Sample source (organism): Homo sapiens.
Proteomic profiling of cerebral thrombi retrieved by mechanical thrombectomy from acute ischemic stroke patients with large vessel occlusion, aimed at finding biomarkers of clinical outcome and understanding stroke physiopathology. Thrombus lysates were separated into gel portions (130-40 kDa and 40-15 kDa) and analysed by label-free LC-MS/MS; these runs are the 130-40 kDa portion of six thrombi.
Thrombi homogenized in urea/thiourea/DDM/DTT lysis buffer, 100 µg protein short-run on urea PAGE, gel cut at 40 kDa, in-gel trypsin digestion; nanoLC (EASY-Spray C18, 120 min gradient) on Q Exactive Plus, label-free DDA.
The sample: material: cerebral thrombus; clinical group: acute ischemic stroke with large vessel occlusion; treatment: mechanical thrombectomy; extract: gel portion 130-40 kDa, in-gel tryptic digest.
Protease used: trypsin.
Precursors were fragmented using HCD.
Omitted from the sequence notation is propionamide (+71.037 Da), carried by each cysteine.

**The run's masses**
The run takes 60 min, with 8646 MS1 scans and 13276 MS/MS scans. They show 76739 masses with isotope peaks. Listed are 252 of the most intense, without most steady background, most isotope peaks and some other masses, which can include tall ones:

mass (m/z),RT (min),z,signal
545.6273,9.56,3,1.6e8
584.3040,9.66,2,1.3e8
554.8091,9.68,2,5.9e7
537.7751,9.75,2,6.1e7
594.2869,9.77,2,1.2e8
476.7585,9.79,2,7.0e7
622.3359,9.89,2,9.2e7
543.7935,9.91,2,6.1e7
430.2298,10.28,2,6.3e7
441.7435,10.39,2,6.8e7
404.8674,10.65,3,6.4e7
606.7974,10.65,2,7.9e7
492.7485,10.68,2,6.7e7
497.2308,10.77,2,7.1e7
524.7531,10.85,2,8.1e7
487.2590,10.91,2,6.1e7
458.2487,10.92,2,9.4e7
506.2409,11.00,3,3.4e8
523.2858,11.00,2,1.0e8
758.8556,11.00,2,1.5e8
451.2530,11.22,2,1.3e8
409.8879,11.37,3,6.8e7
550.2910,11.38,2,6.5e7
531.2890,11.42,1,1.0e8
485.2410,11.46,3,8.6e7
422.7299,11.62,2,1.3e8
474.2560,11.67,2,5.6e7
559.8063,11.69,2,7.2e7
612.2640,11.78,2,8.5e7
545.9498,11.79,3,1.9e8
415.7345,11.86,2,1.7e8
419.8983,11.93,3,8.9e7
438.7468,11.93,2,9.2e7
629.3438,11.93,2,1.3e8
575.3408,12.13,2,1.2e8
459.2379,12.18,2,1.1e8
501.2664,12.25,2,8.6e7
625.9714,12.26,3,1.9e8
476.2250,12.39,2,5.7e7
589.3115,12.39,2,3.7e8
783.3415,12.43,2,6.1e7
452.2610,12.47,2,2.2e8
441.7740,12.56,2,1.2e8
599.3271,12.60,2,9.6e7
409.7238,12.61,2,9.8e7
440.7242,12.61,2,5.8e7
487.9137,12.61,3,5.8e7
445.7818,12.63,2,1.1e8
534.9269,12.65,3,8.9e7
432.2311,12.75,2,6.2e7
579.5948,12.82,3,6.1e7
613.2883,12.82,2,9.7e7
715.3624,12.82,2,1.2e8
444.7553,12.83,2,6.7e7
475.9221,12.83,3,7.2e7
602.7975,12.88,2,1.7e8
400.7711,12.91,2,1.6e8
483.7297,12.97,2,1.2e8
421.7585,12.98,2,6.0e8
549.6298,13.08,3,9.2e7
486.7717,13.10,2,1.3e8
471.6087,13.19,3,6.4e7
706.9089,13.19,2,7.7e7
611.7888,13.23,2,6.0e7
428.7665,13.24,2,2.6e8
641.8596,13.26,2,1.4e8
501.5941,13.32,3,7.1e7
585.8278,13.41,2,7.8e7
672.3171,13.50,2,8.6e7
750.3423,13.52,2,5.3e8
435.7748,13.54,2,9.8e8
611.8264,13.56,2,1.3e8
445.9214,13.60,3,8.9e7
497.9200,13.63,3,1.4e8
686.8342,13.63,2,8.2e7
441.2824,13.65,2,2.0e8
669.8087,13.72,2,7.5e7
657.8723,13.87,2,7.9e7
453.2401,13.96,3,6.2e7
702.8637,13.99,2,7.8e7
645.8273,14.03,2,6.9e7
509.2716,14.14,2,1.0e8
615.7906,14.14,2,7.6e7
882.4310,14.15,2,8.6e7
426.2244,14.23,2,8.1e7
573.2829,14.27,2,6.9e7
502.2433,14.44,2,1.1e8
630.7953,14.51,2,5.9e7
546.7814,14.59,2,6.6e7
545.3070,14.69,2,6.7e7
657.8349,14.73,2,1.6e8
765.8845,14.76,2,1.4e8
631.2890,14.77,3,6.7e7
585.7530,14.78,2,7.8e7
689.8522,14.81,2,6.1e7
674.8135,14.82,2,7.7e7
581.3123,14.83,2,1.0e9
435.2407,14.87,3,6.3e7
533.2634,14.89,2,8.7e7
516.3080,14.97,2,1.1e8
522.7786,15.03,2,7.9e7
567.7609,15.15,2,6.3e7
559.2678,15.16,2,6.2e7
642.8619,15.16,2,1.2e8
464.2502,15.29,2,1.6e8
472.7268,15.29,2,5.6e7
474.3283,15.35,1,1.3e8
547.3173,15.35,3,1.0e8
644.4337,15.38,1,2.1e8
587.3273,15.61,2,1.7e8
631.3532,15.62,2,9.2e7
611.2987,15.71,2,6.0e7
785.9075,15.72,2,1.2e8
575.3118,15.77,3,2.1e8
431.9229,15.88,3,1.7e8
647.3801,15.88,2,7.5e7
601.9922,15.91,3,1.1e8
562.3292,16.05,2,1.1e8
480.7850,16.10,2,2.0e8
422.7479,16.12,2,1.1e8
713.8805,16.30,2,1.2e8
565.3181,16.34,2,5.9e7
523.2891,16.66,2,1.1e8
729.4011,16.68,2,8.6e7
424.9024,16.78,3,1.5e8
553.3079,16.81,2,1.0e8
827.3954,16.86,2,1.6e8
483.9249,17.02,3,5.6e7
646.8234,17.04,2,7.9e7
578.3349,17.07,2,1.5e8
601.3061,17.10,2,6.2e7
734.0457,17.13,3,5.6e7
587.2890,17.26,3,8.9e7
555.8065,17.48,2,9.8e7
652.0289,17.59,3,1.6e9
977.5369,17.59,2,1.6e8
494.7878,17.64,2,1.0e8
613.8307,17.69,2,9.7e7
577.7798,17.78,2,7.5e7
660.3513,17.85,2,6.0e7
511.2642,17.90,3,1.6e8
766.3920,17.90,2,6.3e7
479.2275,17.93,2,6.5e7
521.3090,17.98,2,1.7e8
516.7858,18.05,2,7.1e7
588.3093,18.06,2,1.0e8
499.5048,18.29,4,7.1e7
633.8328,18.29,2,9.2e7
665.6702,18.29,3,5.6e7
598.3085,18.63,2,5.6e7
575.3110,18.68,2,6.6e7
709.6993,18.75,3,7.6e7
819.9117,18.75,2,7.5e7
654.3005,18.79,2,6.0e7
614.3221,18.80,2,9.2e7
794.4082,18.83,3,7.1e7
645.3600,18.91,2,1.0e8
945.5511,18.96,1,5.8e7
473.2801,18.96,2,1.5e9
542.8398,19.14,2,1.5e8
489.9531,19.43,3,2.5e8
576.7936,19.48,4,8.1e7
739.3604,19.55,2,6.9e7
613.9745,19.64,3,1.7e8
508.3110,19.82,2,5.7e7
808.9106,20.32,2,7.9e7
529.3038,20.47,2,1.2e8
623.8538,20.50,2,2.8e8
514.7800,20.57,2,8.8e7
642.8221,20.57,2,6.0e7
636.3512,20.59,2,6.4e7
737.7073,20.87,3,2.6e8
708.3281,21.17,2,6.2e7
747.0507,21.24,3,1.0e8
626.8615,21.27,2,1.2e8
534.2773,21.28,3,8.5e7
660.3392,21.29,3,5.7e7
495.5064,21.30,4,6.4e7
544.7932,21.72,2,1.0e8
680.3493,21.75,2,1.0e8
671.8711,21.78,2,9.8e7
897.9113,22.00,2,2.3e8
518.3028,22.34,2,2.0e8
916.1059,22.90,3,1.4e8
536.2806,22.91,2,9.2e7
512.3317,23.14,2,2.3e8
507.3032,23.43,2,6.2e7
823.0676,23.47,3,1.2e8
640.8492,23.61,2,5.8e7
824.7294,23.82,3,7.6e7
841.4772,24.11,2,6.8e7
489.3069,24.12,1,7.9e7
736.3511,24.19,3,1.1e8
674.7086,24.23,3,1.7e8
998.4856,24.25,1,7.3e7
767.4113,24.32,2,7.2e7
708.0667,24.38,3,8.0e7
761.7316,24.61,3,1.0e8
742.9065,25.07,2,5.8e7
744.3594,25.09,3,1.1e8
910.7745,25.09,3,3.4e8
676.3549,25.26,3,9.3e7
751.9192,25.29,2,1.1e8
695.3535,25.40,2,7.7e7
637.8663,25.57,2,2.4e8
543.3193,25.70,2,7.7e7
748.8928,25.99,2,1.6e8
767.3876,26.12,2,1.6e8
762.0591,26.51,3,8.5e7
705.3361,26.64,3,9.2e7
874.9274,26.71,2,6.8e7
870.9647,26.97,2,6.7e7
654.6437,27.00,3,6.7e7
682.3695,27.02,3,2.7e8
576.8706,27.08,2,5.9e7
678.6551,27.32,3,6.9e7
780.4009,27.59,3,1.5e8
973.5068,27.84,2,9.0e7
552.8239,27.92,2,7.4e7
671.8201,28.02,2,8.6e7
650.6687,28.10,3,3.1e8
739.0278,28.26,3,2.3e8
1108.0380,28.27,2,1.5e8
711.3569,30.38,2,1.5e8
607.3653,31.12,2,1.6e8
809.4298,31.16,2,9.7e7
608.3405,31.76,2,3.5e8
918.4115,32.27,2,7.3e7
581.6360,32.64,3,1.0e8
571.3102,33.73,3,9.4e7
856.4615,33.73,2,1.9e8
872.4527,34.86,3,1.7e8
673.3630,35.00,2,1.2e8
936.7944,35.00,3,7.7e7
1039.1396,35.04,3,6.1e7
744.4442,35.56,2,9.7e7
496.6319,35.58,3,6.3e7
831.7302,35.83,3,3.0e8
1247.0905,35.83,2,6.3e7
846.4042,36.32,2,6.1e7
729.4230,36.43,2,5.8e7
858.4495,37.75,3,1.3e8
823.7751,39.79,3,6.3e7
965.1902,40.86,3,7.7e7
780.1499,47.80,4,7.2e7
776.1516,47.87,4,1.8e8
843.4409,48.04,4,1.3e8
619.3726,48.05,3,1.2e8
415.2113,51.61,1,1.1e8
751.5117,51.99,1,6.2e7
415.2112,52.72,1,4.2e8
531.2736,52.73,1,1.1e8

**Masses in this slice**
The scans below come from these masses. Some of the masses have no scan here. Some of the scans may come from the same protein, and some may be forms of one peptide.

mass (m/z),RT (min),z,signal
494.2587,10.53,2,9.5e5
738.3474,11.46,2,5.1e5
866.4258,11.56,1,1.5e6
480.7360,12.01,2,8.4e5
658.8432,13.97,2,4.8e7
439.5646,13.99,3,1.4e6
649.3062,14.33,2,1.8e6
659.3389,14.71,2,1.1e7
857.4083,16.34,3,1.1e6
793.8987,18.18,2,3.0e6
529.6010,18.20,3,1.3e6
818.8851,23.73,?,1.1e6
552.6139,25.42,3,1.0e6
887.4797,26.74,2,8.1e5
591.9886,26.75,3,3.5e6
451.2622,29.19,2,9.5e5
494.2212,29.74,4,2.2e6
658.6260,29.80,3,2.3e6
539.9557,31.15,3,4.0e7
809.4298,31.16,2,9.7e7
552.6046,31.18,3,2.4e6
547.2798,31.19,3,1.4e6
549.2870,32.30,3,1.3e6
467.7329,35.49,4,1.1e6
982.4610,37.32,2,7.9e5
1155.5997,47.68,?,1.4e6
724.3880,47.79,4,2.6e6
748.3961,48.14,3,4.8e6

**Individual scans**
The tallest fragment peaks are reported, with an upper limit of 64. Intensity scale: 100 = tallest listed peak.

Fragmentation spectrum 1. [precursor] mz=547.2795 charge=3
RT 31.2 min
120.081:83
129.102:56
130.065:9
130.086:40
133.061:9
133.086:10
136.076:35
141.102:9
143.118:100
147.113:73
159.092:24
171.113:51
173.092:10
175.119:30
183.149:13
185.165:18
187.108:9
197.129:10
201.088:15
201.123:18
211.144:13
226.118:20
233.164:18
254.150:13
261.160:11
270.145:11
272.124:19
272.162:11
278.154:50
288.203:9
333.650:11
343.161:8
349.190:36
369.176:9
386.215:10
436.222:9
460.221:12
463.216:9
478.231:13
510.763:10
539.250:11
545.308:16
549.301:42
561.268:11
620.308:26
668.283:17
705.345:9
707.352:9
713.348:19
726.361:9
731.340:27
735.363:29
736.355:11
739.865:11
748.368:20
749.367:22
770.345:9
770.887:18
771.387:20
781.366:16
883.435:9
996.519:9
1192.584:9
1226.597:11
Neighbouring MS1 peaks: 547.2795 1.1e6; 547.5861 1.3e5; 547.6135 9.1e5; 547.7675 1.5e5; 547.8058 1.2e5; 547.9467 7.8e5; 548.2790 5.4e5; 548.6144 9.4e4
Candidate: unidentified

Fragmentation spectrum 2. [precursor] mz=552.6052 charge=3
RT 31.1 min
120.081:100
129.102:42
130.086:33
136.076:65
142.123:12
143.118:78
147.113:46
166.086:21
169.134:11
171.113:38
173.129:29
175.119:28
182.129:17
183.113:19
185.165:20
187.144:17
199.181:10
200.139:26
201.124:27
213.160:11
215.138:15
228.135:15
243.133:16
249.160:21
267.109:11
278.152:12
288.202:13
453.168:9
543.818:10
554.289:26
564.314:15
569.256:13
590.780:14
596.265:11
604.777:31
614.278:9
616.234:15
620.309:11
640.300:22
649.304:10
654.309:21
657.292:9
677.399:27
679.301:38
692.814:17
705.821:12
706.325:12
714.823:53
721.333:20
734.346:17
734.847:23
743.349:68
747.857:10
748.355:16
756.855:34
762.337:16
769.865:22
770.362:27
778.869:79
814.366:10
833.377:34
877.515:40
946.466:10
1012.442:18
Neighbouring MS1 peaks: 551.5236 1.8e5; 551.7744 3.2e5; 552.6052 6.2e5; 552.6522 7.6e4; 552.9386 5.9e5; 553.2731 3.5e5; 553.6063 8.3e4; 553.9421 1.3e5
Candidate: VAGSVTELIQAAEAMK, carrying a calcium ion in place of two protons (+37.947 Da) at an undetermined site (toss-up)
Source protein: Talin-1 (TLN1, Q9Y490), if the peptide is right
Assigned peaks: 129.102 (y_1-H2O), 130.086 (y_1-NH3), 143.118 (a_2), 147.113 (y_1), 171.113 (b_2), 200.139 (a_3), 228.135 (b_3), 278.152 (y_2), 620.309 (y_6), 706.325 (y_13-NH3 2+), 734.346 (y_14-H2O 2+), 734.847 (y_14-H2O 2+ iso1), 743.349 (y_14 2+), 769.865 (y_15-H2O 2+), 770.362 (y_15-NH3 2+), 778.869 (y_15 2+)

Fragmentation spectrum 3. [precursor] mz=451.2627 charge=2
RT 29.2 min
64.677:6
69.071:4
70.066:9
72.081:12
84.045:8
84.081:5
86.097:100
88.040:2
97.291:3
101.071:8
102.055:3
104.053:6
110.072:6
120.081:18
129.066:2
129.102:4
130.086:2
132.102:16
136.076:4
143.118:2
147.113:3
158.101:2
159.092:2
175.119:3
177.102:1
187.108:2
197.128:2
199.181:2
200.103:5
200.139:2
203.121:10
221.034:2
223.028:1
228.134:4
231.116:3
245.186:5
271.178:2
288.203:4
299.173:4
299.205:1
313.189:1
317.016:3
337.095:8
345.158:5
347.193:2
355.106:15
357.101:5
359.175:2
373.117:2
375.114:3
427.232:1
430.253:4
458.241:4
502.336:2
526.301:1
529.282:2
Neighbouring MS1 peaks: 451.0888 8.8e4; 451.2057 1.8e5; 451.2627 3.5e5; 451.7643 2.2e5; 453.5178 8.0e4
Candidate: MVGGIAQII (likely)
Source protein: Talin-1 (TLN1, Q9Y490), if the peptide is right
Assigned peaks: 72.081 (imm V), 84.045 (imm Q-NH3), 86.097 (imm L/I), 101.071 (imm Q), 104.053 (imm M), 132.102 (y_1), 200.103 (int(AQ)), 203.121 (a_2), 228.134 (int(GGI)), 231.116 (b_2), 245.186 (y_2), 299.173 (int(GGIA)), 313.189 (int(IAQ)), 345.158 (b_4), 458.241 (b_5), 529.282 (b_6)

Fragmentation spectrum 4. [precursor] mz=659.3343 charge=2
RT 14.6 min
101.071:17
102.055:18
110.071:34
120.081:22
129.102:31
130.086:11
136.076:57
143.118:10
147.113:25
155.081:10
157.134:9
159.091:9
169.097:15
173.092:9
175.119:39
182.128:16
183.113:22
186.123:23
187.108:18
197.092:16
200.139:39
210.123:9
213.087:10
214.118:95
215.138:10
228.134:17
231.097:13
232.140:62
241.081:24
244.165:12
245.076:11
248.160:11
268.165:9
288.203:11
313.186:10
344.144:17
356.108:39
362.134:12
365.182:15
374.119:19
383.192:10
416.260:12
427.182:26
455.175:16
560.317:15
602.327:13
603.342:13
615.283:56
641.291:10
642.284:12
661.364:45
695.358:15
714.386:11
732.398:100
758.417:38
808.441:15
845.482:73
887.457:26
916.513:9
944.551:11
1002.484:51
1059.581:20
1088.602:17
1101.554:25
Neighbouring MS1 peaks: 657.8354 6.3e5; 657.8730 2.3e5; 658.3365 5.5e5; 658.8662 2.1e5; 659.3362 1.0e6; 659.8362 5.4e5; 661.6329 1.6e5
Candidate: Q(deam)EDVIATANLSR (near certain)
Source protein: Talin-1 (TLN1, Q9Y490) (or a close relative)
Assigned peaks: 102.055 (a_1), 175.119 (y_1), 231.097 (a_2), 241.081 (b_2-H2O), 344.144 (int(EDV)), 356.108 (b_3-H2O), 374.119 (b_3), 455.175 (b_4-H2O), 560.317 (y_5), 661.364 (y_6), 714.386 (y_7-H2O), 732.398 (y_7), 845.482 (y_8), 944.551 (y_9), 1059.581 (y_10)

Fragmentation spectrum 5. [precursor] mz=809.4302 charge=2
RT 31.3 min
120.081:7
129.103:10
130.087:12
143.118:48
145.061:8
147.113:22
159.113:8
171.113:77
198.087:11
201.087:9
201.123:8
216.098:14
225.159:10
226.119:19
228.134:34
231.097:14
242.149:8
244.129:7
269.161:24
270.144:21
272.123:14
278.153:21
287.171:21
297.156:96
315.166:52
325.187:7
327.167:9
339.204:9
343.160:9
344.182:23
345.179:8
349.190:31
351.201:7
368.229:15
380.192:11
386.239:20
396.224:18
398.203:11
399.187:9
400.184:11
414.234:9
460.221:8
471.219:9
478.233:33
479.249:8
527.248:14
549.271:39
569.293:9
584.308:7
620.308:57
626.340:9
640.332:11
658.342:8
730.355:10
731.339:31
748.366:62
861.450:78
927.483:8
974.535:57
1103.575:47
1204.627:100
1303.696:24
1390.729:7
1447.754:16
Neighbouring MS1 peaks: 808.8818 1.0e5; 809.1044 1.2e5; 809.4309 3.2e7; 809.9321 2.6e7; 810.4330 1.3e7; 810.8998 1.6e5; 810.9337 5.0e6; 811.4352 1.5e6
Candidate: VAGSVTELIQAAEAMK (near certain)
Source protein: Talin-1 (TLN1, Q9Y490)
Assigned peaks: 129.103 (y_1-H2O), 130.087 (y_1-NH3), 143.118 (a_2), 145.061 (int(GS)), 147.113 (y_1), 171.113 (b_2), 198.087 (int(AGS-H2O)), 201.087 (int(AE)), 201.123 (int(VT)), 216.098 (int(AGS)), 226.119 (int(GSV-H2O)), 228.134 (b_3), 231.097 (int(TE)), 242.149 (int(IQ)), 244.129 (int(GSV)), 272.123 (int(AAE)), 278.153 (y_2), 287.171 (a_4), 297.156 (b_4-H2O), 315.166 (b_4), 343.160 (int(AAEA)), 344.182 (int(TEL)), 345.179 (int(GSVT)), 349.190 (y_3), 386.239 (a_5), 396.224 (b_5-H2O), 400.184 (int(QAAE)), 414.234 (b_5), 460.221 (y_4-H2O), 478.233 (y_4), 549.271 (y_5), 620.308 (y_6), 730.355 (y_7-H2O), 731.339 (y_7-NH3), 748.366 (y_7), 861.450 (y_8), 974.535 (y_9), 1103.575 (y_10), 1204.627 (y_11), 1303.696 (y_12), 1390.729 (y_13), 1447.754 (y_14)

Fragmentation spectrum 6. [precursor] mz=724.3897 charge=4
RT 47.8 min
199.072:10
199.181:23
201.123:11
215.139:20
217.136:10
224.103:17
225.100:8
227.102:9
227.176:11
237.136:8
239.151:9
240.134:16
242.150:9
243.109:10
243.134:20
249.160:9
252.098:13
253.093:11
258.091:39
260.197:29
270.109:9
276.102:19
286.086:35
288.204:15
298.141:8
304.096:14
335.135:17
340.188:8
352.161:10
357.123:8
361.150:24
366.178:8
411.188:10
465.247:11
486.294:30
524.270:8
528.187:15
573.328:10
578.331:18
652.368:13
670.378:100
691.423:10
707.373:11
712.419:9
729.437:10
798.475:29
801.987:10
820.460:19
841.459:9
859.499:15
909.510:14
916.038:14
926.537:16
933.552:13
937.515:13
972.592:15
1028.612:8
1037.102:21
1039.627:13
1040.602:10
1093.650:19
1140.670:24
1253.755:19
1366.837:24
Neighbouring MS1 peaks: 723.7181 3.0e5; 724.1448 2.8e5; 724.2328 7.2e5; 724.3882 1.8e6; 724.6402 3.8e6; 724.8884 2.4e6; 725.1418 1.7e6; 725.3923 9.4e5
Candidate: ECANGYLELLDHVLLTLQKPSPELK (near certain)
Source protein: Talin-1 (TLN1, Q9Y490)
Assigned peaks: 199.181 (int(LL-CO)), 215.139 (int(LT)), 225.100 (int(DH-CO)), 227.102 (int(PE)), 227.176 (int(LL)), 237.136 (int(HV)), 242.150 (int(LQ)), 243.109 (int(ANG)), 243.134 (int(LE)), 253.093 (int(DH)), 260.197 (y_2), 276.102 (a_2), 286.086 (b_2-H2O), 304.096 (b_2), 335.135 (int(NGY)), 340.188 (int(PEL)), 352.161 (int(DHV)), 357.123 (b_3-H2O), 366.178 (int(LDH)), 411.188 (int(PSPE)), 465.247 (int(LDHV)), 486.294 (y_4), 524.270 (int(PSPEL)), 528.187 (b_5-H2O), 573.328 (y_5), 652.368 (y_6-H2O), 670.378 (y_6), 729.437 (y_19 3+), 798.475 (y_7), 801.987 (y_14 2+), 859.499 (y_15 2+), 909.510 (y_8-NH3), 916.038 (y_16 2+), 926.537 (y_8), 972.592 (y_17 2+), 1037.102 (y_18 2+), 1039.627 (y_9), 1093.650 (y_19 2+), 1140.670 (y_10), 1253.755 (y_11), 1366.837 (y_12)

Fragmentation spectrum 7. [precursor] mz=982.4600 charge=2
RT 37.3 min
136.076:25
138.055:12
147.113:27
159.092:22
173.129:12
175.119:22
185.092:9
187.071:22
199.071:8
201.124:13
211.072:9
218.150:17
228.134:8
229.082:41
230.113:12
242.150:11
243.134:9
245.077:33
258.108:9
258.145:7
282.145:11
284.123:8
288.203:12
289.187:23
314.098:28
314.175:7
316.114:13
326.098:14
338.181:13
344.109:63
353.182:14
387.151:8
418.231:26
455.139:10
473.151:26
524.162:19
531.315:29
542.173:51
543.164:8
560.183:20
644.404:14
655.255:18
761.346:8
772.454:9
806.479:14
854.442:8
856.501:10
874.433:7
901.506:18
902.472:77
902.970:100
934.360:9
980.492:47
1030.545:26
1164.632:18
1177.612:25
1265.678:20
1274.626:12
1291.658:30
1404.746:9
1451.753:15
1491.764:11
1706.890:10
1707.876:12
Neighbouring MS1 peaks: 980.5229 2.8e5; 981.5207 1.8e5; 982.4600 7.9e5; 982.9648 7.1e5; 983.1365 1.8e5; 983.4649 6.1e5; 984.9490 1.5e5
Candidate: (fo)-EADESLNFEEQILEAAK (very likely)
Source protein: Talin-1 (TLN1, Q9Y490)
Assigned peaks: 147.113 (y_1), 187.071 (int(AD)), 201.124 (y_2-NH3), 211.072 (b_2-H2O), 218.150 (y_2), 228.134 (int(LN)), 229.082 (b_2), 230.113 (int(EQ-CO)), 242.150 (int(QI)), 243.134 (int(LE)), 245.077 (int(DE)), 258.108 (int(EQ)), 289.187 (y_3), 316.114 (a_3), 326.098 (b_3-H2O), 344.109 (b_3), 387.151 (int(EEQ)), 418.231 (y_4), 455.139 (b_4-H2O), 473.151 (b_4), 531.315 (y_5), 542.173 (b_5-H2O), 560.183 (b_5), 644.404 (y_6), 655.255 (b_6-H2O), 772.454 (y_7), 901.506 (y_8), 1030.545 (y_9), 1177.612 (y_10), 1274.626 (y_11-NH3), 1291.658 (y_11), 1404.746 (y_12), 1491.764 (y_13)

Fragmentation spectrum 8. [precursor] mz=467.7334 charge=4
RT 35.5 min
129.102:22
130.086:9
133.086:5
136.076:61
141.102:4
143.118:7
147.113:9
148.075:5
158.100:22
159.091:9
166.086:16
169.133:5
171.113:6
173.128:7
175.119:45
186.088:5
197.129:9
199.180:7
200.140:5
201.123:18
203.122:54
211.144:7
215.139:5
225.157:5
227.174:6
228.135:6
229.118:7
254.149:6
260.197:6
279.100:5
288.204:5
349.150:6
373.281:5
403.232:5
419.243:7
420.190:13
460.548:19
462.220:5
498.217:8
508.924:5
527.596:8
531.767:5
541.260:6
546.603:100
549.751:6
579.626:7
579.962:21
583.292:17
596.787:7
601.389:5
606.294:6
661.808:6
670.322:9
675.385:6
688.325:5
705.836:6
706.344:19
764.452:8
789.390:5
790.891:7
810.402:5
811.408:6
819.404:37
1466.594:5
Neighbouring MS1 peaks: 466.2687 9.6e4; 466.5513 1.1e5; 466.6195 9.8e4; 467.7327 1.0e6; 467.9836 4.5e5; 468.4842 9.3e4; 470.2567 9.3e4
Candidate: MVGGIAQIIAAQEEMLR plus a calcium ion in place of two protons (+37.947 Da), site not determined (very likely)
Source protein: Talin-1 (TLN1, Q9Y490)
Assigned peaks: 175.119 (y_1), 203.122 (a_2), 228.135 (int(GGI)), 288.204 (y_2), 419.243 (y_3), 549.751 (y_9 2+), 606.294 (y_10 2+), 661.808 (y_11-NH3 2+), 670.322 (y_11 2+), 705.836 (y_12 2+), 790.891 (y_14 2+), 810.402 (y_15-H2O 2+), 819.404 (y_15 2+)

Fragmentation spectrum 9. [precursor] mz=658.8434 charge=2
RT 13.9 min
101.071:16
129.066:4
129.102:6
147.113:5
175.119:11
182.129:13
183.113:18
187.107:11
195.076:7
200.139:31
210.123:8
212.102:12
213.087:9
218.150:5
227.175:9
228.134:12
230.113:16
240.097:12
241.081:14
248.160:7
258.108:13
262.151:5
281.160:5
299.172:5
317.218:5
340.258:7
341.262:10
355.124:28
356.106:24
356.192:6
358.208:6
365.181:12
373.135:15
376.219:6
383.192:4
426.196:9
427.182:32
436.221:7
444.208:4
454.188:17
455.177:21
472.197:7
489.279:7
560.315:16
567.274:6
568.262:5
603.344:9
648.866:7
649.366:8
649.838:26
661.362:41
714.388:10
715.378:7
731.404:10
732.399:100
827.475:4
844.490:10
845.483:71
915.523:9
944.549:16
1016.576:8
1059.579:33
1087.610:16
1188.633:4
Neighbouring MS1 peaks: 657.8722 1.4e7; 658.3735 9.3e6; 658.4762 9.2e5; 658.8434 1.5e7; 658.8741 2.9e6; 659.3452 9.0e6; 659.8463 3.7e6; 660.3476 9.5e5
Relative to scan 4, this peptide measures about 0.98 Da lighter. The peaks in common include that scan's y_1, y_5, y_6, y_7, y_8, y_9 and y_10. Moved by the same mass: that scan's b_3 to 373.135.
Candidate: QEDVIATANLSR (near certain)
Source protein: Talin-1 (TLN1, Q9Y490) (or a close relative)
Assigned peaks: 101.071 (a_1), 175.119 (y_1), 230.113 (a_2), 240.097 (b_2-H2O), 241.081 (b_2-NH3), 258.108 (b_2), 262.151 (y_2), 355.124 (b_3-H2O), 356.106 (b_3-NH3), 358.208 (y_3-NH3), 373.135 (b_3), 454.188 (b_4-H2O), 455.177 (b_4-NH3), 489.279 (y_4), 560.315 (y_5), 567.274 (b_5-H2O), 568.262 (b_5-NH3), 649.838 (precursor-H2O 2+), 661.362 (y_6), 714.388 (y_7-H2O), 715.378 (y_7-NH3), 732.399 (y_7), 827.475 (y_8-H2O), 845.483 (y_8), 944.549 (y_9), 1059.579 (y_10)
Likely co-fragmented peptide: QVATALQNLQTK [z=2] - 147.113 (y_1), 228.134 (b_2), 248.160 (y_2), 299.172 (b_3), 376.219 (y_3), 603.344 (y_5), 731.404 (y_6), 844.490 (y_7), 915.523 (y_8), 1016.576 (y_9), 1087.610 (y_10)

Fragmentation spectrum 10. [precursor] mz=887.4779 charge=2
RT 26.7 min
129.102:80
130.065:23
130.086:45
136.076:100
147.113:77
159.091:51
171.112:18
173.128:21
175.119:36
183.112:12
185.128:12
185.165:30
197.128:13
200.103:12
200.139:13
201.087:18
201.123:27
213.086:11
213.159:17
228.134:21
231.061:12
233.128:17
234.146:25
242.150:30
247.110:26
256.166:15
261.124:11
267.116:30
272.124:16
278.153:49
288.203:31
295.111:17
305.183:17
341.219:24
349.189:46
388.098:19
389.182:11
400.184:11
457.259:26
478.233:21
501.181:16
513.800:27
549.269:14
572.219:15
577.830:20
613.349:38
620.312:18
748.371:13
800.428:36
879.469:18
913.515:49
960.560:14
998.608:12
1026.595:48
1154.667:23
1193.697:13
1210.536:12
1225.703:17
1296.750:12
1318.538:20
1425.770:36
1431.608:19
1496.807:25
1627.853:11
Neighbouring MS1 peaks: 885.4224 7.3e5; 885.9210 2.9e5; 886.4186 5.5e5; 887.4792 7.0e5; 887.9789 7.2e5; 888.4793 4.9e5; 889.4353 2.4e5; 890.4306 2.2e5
Against scan 5, the neutral mass is about 156.10 Da heavier. Shared peaks include scan 5's y_1, y_2, y_3, y_4, y_5, y_6 and y_7.
Candidate: RVAGSVTELIQAAEAMK (near certain)
Source protein: Talin-1 (TLN1, Q9Y490)
Assigned peaks: 129.102 (y_1-H2O), 130.086 (y_1-NH3), 147.113 (y_1), 171.112 (int(VA)), 173.128 (int(VT-CO)), 183.112 (int(VT-H2O)), 200.103 (int(QA)), 201.087 (int(AE)), 201.123 (int(VT)), 228.134 (int(VAG)), 242.150 (int(IQ)), 261.124 (y_2-NH3), 272.124 (int(AAE)), 278.153 (y_2), 349.189 (y_3), 400.184 (int(QAAE)), 457.259 (b_9 2+), 478.233 (y_4), 513.800 (b_10 2+), 549.269 (y_5), 577.830 (b_11 2+), 613.349 (b_12 2+), 620.312 (y_6), 748.371 (y_7), 800.428 (b_8), 913.515 (b_9), 1026.595 (b_10), 1154.667 (b_11), 1225.703 (b_12), 1425.770 (b_14), 1496.807 (b_15), 1627.853 (b_16)

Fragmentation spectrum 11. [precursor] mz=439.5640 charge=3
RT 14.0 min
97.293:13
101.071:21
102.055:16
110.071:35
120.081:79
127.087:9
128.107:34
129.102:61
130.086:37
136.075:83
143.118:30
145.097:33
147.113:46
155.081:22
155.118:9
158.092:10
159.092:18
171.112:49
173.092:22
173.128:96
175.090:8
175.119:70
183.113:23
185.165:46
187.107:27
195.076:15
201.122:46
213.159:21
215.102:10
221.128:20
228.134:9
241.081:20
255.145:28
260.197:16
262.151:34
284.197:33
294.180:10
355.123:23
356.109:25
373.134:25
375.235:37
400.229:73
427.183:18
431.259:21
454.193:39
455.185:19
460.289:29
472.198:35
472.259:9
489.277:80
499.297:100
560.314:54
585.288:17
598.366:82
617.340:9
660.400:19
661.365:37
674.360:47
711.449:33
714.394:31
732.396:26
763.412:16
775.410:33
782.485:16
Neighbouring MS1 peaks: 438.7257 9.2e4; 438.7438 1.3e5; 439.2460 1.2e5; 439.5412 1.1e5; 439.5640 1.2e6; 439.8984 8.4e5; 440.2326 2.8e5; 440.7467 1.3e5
The same neutral mass as scan 9, at another charge and at about the same time. Shared peaks include that scan's b_3, y_1, y_2, y_4, y_5, y_6 and y_7.
Candidate: QEDVIATANLSR (near certain)
Source protein: Talin-1 (TLN1, Q9Y490) (or a close relative)
Assigned peaks: 101.071 (a_1), 102.055 (imm E), 158.092 (y_1-NH3), 175.119 (y_1), 241.081 (b_2-NH3), 262.151 (y_2), 284.197 (int(VIA)), 355.123 (b_3-H2O), 356.109 (b_3-NH3), 373.134 (b_3), 375.235 (y_3), 454.193 (b_4-H2O), 472.198 (b_4), 489.277 (y_4), 560.314 (y_5), 585.288 (b_5), 661.365 (y_6), 714.394 (y_7-H2O), 732.396 (y_7)

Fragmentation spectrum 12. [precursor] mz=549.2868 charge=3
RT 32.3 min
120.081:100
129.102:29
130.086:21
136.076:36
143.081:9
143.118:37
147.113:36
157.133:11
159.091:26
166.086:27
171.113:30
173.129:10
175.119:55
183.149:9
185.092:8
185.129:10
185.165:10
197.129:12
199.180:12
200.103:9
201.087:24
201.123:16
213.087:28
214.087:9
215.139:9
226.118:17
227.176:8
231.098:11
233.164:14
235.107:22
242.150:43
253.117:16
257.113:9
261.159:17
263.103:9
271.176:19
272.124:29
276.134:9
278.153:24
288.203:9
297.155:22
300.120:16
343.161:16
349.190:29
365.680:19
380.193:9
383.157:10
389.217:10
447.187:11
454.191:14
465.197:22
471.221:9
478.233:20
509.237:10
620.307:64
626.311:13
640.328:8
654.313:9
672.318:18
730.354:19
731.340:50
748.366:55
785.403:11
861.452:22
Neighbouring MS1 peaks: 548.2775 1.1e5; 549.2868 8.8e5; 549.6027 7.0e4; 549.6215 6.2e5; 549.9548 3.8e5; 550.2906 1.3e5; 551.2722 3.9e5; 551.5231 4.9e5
Compared with scan 5, the neutral mass is about 27.99 Da heavier. Shared peaks include scan 5's b_2, y_1, y_2, y_3, y_4, y_6, y_7 and y_8. Shifted by that mass: scan 5's b_4 to 343.161.
Candidate: VAGS(fo)VTELIQAAEAMK (toss-up); else VAGSVT(fo)ELIQAAEAMK (long shot); else (fo)-VAGSVTELIQAAEAMK (long shot)
The peaks do not settle the modification site.
Source protein: Talin-1 (TLN1, Q9Y490)
Assigned peaks for the leading candidate: 129.102 (y_1-H2O), 130.086 (y_1-NH3), 143.118 (a_2), 147.113 (y_1), 171.113 (b_2), 272.124 (int(GS(fo)V)), 278.153 (y_2), 343.161 (b_4), 349.190 (y_3), 365.680 (y_7-H2O 2+), 478.233 (y_4), 620.307 (y_6), 654.313 (b_7-H2O), 672.318 (b_7), 730.354 (y_7-H2O), 731.340 (y_7-NH3), 748.366 (y_7), 785.403 (b_8), 861.452 (y_8)

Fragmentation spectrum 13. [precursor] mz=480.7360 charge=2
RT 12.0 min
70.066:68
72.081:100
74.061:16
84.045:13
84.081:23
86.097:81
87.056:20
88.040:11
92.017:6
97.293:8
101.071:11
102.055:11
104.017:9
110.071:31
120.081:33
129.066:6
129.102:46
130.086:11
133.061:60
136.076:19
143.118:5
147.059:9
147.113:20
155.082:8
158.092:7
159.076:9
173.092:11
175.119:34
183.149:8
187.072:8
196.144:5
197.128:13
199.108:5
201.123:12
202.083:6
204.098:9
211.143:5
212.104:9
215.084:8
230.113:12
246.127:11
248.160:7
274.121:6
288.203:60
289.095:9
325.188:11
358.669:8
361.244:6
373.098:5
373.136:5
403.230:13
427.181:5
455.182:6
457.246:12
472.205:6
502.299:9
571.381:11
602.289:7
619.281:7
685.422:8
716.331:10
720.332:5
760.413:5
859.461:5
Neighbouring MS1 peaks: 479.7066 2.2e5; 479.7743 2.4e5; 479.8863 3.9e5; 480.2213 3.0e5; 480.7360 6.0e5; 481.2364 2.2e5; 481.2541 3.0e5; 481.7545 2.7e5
Candidate: not identified

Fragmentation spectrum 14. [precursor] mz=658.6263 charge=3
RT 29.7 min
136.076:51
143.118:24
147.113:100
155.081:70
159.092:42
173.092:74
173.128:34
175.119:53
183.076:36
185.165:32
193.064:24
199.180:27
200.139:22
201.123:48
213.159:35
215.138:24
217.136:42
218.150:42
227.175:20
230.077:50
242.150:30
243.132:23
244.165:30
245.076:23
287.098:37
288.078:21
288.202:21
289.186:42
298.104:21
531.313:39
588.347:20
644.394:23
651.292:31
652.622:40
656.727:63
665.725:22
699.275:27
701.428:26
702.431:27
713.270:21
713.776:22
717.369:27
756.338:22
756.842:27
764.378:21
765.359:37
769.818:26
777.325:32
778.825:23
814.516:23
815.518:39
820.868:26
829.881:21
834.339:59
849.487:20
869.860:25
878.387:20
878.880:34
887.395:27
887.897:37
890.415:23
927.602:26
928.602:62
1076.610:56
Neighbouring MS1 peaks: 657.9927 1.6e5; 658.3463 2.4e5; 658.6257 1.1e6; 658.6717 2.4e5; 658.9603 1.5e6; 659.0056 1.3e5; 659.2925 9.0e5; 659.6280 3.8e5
Relative to scan 7, this peptide measures about 9.95 Da heavier. Recurring here: scan 7's y_1, y_2, y_3, y_5 and y_6.
Candidate: EADESLNFEEQILEAAK, carrying a calcium ion in place of two protons (+37.947 Da) at an undetermined site (very likely)
Source protein: Talin-1 (TLN1, Q9Y490)
Assigned peaks: 147.113 (y_1), 173.092 (a_2), 183.076 (b_2-H2O), 200.139 (y_2-H2O), 201.123 (y_2-NH3), 218.150 (y_2), 289.186 (y_3), 298.104 (b_3-H2O), 531.313 (y_5), 644.394 (y_6), 652.622 (precursor-H2O 3+), 756.842 (y_13-NH3 2+), 765.359 (y_13 2+), 820.868 (y_14-H2O 2+), 829.881 (y_14 2+), 878.387 (y_15-H2O 2+), 878.880 (y_15-NH3 2+), 887.395 (y_15 2+), 887.897 (y_15 2+ iso1)

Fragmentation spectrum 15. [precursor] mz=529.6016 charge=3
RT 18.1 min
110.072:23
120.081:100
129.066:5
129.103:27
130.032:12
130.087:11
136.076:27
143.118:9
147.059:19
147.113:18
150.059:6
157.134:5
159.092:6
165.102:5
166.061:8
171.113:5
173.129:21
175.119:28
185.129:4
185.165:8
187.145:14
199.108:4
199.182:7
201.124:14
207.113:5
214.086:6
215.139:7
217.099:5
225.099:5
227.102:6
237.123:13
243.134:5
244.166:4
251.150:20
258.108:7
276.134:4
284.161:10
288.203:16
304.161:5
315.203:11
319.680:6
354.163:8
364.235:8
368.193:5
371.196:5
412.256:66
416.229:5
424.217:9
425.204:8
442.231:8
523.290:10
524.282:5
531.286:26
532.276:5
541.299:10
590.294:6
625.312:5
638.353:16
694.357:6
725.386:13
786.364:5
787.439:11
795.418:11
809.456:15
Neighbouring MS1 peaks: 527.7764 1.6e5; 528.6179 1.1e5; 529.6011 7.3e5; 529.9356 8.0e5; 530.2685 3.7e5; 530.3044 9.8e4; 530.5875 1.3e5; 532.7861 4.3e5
Candidate: QELAVFCSPEPPAK (near certain)
Source protein: Talin-1 (TLN1, Q9Y490)
Assigned peaks: 120.081 (imm F), 129.103 (y_1-H2O), 130.087 (y_1-NH3), 143.118 (int(AV-CO)), 147.113 (y_1), 157.134 (int(LA-CO)), 171.113 (int(AV)), 185.129 (int(LA)), 199.108 (int(PE-CO)), 201.124 (y_2-NH3), 215.139 (int(EL-CO)), 227.102 (int(PE)), 243.134 (int(EL)), 258.108 (b_2), 315.203 (y_3), 319.680 (y_6 2+), 354.163 (b_3-NH3), 371.196 (b_3), 412.256 (y_4), 424.217 (b_4-H2O), 425.204 (b_4-NH3), 442.231 (b_4), 523.290 (b_5-H2O), 541.299 (b_5), 638.353 (y_6), 725.386 (y_7)

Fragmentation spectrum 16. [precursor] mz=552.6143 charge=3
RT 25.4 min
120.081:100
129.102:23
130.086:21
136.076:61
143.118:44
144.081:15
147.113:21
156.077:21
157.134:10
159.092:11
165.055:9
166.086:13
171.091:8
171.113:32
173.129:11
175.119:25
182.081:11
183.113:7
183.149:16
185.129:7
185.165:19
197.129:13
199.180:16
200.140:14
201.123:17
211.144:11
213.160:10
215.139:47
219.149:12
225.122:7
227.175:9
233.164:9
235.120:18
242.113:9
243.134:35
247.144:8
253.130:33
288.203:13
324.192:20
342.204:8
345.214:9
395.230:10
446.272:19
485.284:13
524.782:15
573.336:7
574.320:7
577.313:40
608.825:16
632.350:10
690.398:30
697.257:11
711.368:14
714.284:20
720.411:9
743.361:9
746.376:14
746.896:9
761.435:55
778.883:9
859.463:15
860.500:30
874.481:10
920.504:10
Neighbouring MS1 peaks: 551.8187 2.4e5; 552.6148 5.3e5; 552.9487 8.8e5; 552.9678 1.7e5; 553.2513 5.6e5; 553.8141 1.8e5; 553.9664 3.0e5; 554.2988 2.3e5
Candidate: no confident match

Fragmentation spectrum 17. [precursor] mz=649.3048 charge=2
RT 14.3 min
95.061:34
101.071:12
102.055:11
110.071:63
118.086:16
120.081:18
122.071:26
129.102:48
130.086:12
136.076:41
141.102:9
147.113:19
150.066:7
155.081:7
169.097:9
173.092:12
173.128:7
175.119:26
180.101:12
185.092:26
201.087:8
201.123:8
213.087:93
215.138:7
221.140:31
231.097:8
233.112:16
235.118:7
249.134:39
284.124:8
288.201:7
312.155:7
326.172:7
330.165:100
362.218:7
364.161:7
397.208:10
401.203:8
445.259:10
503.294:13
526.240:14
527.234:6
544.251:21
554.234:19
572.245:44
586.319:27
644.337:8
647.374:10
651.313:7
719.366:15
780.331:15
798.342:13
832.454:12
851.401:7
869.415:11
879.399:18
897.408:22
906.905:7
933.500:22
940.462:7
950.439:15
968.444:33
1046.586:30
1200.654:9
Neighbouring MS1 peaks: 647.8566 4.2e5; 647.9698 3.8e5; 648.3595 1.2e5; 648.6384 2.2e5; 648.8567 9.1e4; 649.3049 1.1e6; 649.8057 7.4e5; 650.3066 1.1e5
Candidate: EAAYHPEVAPDV (near certain)
Source protein: Talin-1 (TLN1, Q9Y490)
Assigned peaks: 102.055 (a_1), 110.071 (imm H), 118.086 (y_1), 136.076 (imm Y), 173.092 (a_2), 201.087 (b_2), 233.112 (y_2), 284.124 (int(APD)), 312.155 (y_3-H2O), 326.172 (int(PEV)), 330.165 (y_3), 364.161 (int(HPE)), 397.208 (int(PEVA)), 401.203 (y_4), 544.251 (a_5), 554.234 (b_5-H2O), 572.245 (b_5), 780.331 (b_7-H2O), 798.342 (b_7), 869.415 (a_8), 879.399 (b_8-H2O), 897.408 (b_8), 950.439 (b_9-H2O), 968.444 (b_9)

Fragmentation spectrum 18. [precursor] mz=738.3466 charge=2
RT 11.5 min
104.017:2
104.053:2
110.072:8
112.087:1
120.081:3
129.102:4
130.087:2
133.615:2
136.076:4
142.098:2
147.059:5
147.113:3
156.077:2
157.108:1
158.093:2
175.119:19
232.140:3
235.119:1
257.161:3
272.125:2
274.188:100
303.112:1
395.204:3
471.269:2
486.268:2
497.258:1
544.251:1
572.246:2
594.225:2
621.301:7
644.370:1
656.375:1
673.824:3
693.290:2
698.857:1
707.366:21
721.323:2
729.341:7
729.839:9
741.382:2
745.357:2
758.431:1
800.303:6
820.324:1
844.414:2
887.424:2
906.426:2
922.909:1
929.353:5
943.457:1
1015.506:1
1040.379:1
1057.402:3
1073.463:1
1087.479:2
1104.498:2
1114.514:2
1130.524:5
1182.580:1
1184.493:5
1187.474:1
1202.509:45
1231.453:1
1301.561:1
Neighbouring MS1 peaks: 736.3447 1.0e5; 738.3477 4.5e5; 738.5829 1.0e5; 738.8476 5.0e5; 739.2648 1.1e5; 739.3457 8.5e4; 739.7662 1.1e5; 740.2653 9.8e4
Candidate: EAAYHPEVAPDVR + a sodium ion in place of a proton (+21.982 Da) (site open) (very likely)
Source protein: Talin-1 (TLN1, Q9Y490)
Assigned peaks: 110.072 (imm H), 112.087 (imm R-NH3), 136.076 (imm Y), 157.108 (y_1-H2O), 158.093 (y_1-NH3), 175.119 (y_1), 235.119 (int(HP)), 257.161 (y_2-NH3), 272.125 (b_3), 274.188 (y_2), 486.268 (y_4), 544.251 (b_10 2+), 572.246 (b_5), 656.375 (y_6), 673.824 (y_12 2+), 729.341 (precursor-H2O 2+), 729.839 (precursor-NH3 2+), 820.324 (b_7), 887.424 (y_8-NH3), 1087.479 (b_10), 1184.493 (b_11-H2O), 1202.509 (b_11)

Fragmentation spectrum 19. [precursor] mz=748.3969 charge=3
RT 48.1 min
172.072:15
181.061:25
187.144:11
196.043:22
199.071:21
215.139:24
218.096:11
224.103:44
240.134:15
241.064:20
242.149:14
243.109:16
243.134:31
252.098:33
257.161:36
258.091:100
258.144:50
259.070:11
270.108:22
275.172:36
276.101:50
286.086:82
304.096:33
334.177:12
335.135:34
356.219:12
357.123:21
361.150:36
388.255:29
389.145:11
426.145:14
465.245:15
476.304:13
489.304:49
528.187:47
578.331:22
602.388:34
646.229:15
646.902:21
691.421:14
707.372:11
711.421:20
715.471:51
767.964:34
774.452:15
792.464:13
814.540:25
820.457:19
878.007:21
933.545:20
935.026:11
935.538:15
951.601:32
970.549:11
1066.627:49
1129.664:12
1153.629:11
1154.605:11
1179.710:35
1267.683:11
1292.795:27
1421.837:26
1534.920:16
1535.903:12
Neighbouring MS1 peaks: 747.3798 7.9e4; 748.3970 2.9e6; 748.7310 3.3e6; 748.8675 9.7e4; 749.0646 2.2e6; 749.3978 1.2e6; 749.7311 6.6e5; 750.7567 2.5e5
Compared with scan 6, this peptide measures about 651.36 Da lighter. Recurring here: that scan's b_2. Moved by the same mass, divided by the ion's charge: that scan's y_8 to 275.172 (y_2 here), y_10 to 489.304 (y_4 here), y_11 to 602.388 (y_5 here), y_12 to 715.471 (y_6 here), y_14 2+ to 476.304 (y_8 2+ here).
Candidate: ECANGYLELLDHVLLTLQK (near certain)
Source protein: Talin-1 (TLN1, Q9Y490)
Assigned peaks: 172.072 (int(NG)), 187.144 (int(LT-CO)), 215.139 (int(LT)), 242.149 (int(LQ)), 243.109 (int(ANG)), 243.134 (int(LE)), 257.161 (y_2-H2O), 258.144 (y_2-NH3), 275.172 (y_2), 276.101 (a_2), 286.086 (b_2-H2O), 304.096 (b_2), 334.177 (int(GYL)), 335.135 (int(NGY)), 356.219 (int(LEL)), 357.123 (b_3-H2O), 388.255 (y_3), 465.245 (int(LDHV)), 476.304 (y_8 2+), 489.304 (y_4), 528.187 (b_5-H2O), 602.388 (y_5), 646.902 (y_11 2+), 711.421 (y_12 2+), 715.471 (y_6), 767.964 (y_13 2+), 814.540 (y_7), 878.007 (y_15 2+), 935.026 (y_16 2+), 951.601 (y_8), 970.549 (y_17 2+), 1066.627 (y_9), 1179.710 (y_10), 1292.795 (y_11), 1421.837 (y_12), 1534.920 (y_13)

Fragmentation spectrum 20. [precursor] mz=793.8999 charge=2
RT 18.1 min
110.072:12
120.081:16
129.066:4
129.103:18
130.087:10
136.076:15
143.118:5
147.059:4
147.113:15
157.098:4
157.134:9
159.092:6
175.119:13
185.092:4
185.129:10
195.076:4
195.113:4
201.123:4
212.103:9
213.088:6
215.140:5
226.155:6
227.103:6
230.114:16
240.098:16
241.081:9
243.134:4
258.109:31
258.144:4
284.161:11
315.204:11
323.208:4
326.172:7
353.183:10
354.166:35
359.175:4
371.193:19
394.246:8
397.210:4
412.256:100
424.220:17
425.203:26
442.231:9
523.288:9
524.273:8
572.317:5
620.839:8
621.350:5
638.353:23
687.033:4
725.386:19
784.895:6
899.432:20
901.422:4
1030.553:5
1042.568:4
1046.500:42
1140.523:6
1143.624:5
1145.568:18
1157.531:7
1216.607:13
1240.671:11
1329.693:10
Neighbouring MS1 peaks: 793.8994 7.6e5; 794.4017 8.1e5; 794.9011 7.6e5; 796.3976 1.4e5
Same neutral mass as scan 15, in a different charge state and at about the same time. The peaks in common include scan 15's b_2, b_3, b_4, y_1, y_3, y_4, y_6 and y_7.
Candidate: QELAVFCSPEPPAK (near certain)
Source protein: Talin-1 (TLN1, Q9Y490)
Assigned peaks: 120.081 (imm F), 129.103 (y_1-H2O), 130.087 (y_1-NH3), 147.113 (y_1), 157.098 (int(SP-CO)), 157.134 (int(LA-CO)), 185.092 (int(SP)), 185.129 (int(LA)), 195.113 (int(PP)), 201.123 (y_2-NH3), 215.140 (int(EL-CO)), 227.103 (int(PE)), 230.114 (a_2), 240.098 (b_2-H2O), 241.081 (b_2-NH3), 243.134 (int(EL)), 258.109 (b_2), 315.204 (y_3), 353.183 (b_3-H2O), 354.166 (b_3-NH3), 371.193 (b_3), 394.246 (y_4-H2O), 412.256 (y_4), 424.220 (b_4-H2O), 425.203 (b_4-NH3), 442.231 (b_4), 523.288 (b_5-H2O), 524.273 (b_5-NH3), 638.353 (y_6), 725.386 (y_7), 784.895 (precursor-H2O 2+), 899.432 (y_8), 1046.500 (b_9), 1145.568 (y_10), 1157.531 (b_10-H2O), 1216.607 (y_11), 1329.693 (y_12)

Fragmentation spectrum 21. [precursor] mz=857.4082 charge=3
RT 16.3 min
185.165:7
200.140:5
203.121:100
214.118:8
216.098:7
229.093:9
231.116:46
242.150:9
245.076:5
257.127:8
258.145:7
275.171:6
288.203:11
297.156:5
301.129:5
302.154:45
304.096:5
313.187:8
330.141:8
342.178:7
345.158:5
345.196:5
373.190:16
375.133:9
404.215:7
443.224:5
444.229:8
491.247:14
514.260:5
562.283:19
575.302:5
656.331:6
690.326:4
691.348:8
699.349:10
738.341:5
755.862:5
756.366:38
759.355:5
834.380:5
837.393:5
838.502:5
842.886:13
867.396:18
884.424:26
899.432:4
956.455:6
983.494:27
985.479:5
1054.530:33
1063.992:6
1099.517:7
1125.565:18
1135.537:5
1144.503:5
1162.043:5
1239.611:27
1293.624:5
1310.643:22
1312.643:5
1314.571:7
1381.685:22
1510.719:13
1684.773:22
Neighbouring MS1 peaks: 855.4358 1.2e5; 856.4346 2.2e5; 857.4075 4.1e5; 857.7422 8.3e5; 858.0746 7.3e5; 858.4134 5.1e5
Candidate: MVAAATNNLCEAANAAVQGHASQEK (near certain)
Source protein: Talin-1 (TLN1, Q9Y490)
Assigned peaks: 203.121 (a_2), 214.118 (int(AAA)), 216.098 (int(TN)), 229.093 (int(NN)), 231.116 (b_2), 242.150 (int(VAA)), 257.127 (int(AAN)), 258.145 (y_2-H2O), 302.154 (b_3), 304.096 (int(CE)), 313.187 (int(VAAA)), 330.141 (int(TNN)), 342.178 (int(NNL)), 345.196 (a_4), 373.190 (b_4), 375.133 (int(CEA)), 404.215 (y_3), 443.224 (int(TNNL)), 444.229 (b_5), 491.247 (y_4), 562.283 (y_5), 691.348 (y_14 2+), 699.349 (y_6), 755.862 (y_15 2+), 756.366 (y_7), 834.380 (y_16-NH3 2+), 842.886 (y_16 2+), 867.396 (y_8-NH3), 884.424 (y_8), 899.432 (y_17 2+), 956.455 (y_18 2+), 983.494 (y_9), 1054.530 (y_10), 1063.992 (y_20 2+), 1099.517 (y_21 2+), 1125.565 (y_11), 1162.043 (y_23-NH3 2+), 1239.611 (y_12), 1293.624 (y_13-NH3), 1310.643 (y_13), 1381.685 (y_14), 1510.719 (y_15), 1684.773 (y_16)

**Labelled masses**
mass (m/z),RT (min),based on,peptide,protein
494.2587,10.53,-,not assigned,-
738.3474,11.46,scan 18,"EAAYHPEVAPDVR and a sodium ion in place of a proton (+21.982 Da), position not fixed by the fragments",TLN1
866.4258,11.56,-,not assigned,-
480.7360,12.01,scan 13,not assigned,-
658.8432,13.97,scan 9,QEDVIATANLSR,TLN1 (or a close relative)
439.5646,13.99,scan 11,QEDVIATANLSR,TLN1 (or a close relative)
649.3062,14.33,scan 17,EAAYHPEVAPDV,TLN1
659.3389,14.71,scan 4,Q(deam)EDVIATANLSR,TLN1 (or a close relative)
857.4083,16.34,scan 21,MVAAATNNLCEAANAAVQGHASQEK,TLN1
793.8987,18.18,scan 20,QELAVFCSPEPPAK,TLN1
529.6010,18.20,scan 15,QELAVFCSPEPPAK,TLN1
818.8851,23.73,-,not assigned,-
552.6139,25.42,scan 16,not assigned,-
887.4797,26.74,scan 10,RVAGSVTELIQAAEAMK,TLN1
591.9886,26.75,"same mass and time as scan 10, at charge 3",RVAGSVTELIQAAEAMK,TLN1
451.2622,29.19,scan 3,MVGGIAQII (uncertain),"TLN1, if the peptide is right"
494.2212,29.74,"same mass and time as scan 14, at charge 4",EADESLNFEEQILEAAK with a calcium ion in place of two protons (+37.947 Da) (unlocalised),TLN1
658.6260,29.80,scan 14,EADESLNFEEQILEAAK + a calcium ion in place of two protons (+37.947 Da) (site open),TLN1
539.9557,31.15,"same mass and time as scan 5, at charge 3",VAGSVTELIQAAEAMK,TLN1
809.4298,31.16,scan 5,VAGSVTELIQAAEAMK,TLN1
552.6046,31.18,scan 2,VAGSVTELIQAAEAMK + a calcium ion in place of two protons (+37.947 Da) (site open) (only a guess),"TLN1, if the peptide is right"
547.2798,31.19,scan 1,not assigned,-
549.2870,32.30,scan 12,VAGS(fo)VTELIQAAEAMK (site uncertain),TLN1
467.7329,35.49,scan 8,"MVGGIAQIIAAQEEMLR plus a calcium ion in place of two protons (+37.947 Da), site not determined",TLN1
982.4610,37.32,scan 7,(fo)-EADESLNFEEQILEAAK,TLN1
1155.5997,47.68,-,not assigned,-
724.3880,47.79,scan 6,ECANGYLELLDHVLLTLQKPSPELK,TLN1
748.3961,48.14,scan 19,ECANGYLELLDHVLLTLQK,TLN1

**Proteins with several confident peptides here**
- Scans 4, 5, 6, 7, 8, 9, 10, 11, 12, 14, 15, 17, 18, 19, 20 and 21: 11 peptides of Talin-1 (TLN1, Q9Y490). These scans cover residues 2155-2168, 2198-2209, 2221-2233, 2242-2266, 2275-2291, 2334-2350, 2399-2423 and 2494-2510 of its 2541 residues. 1 of the peptides could also come from a close relative. Scans 2 and 3 may belong here too.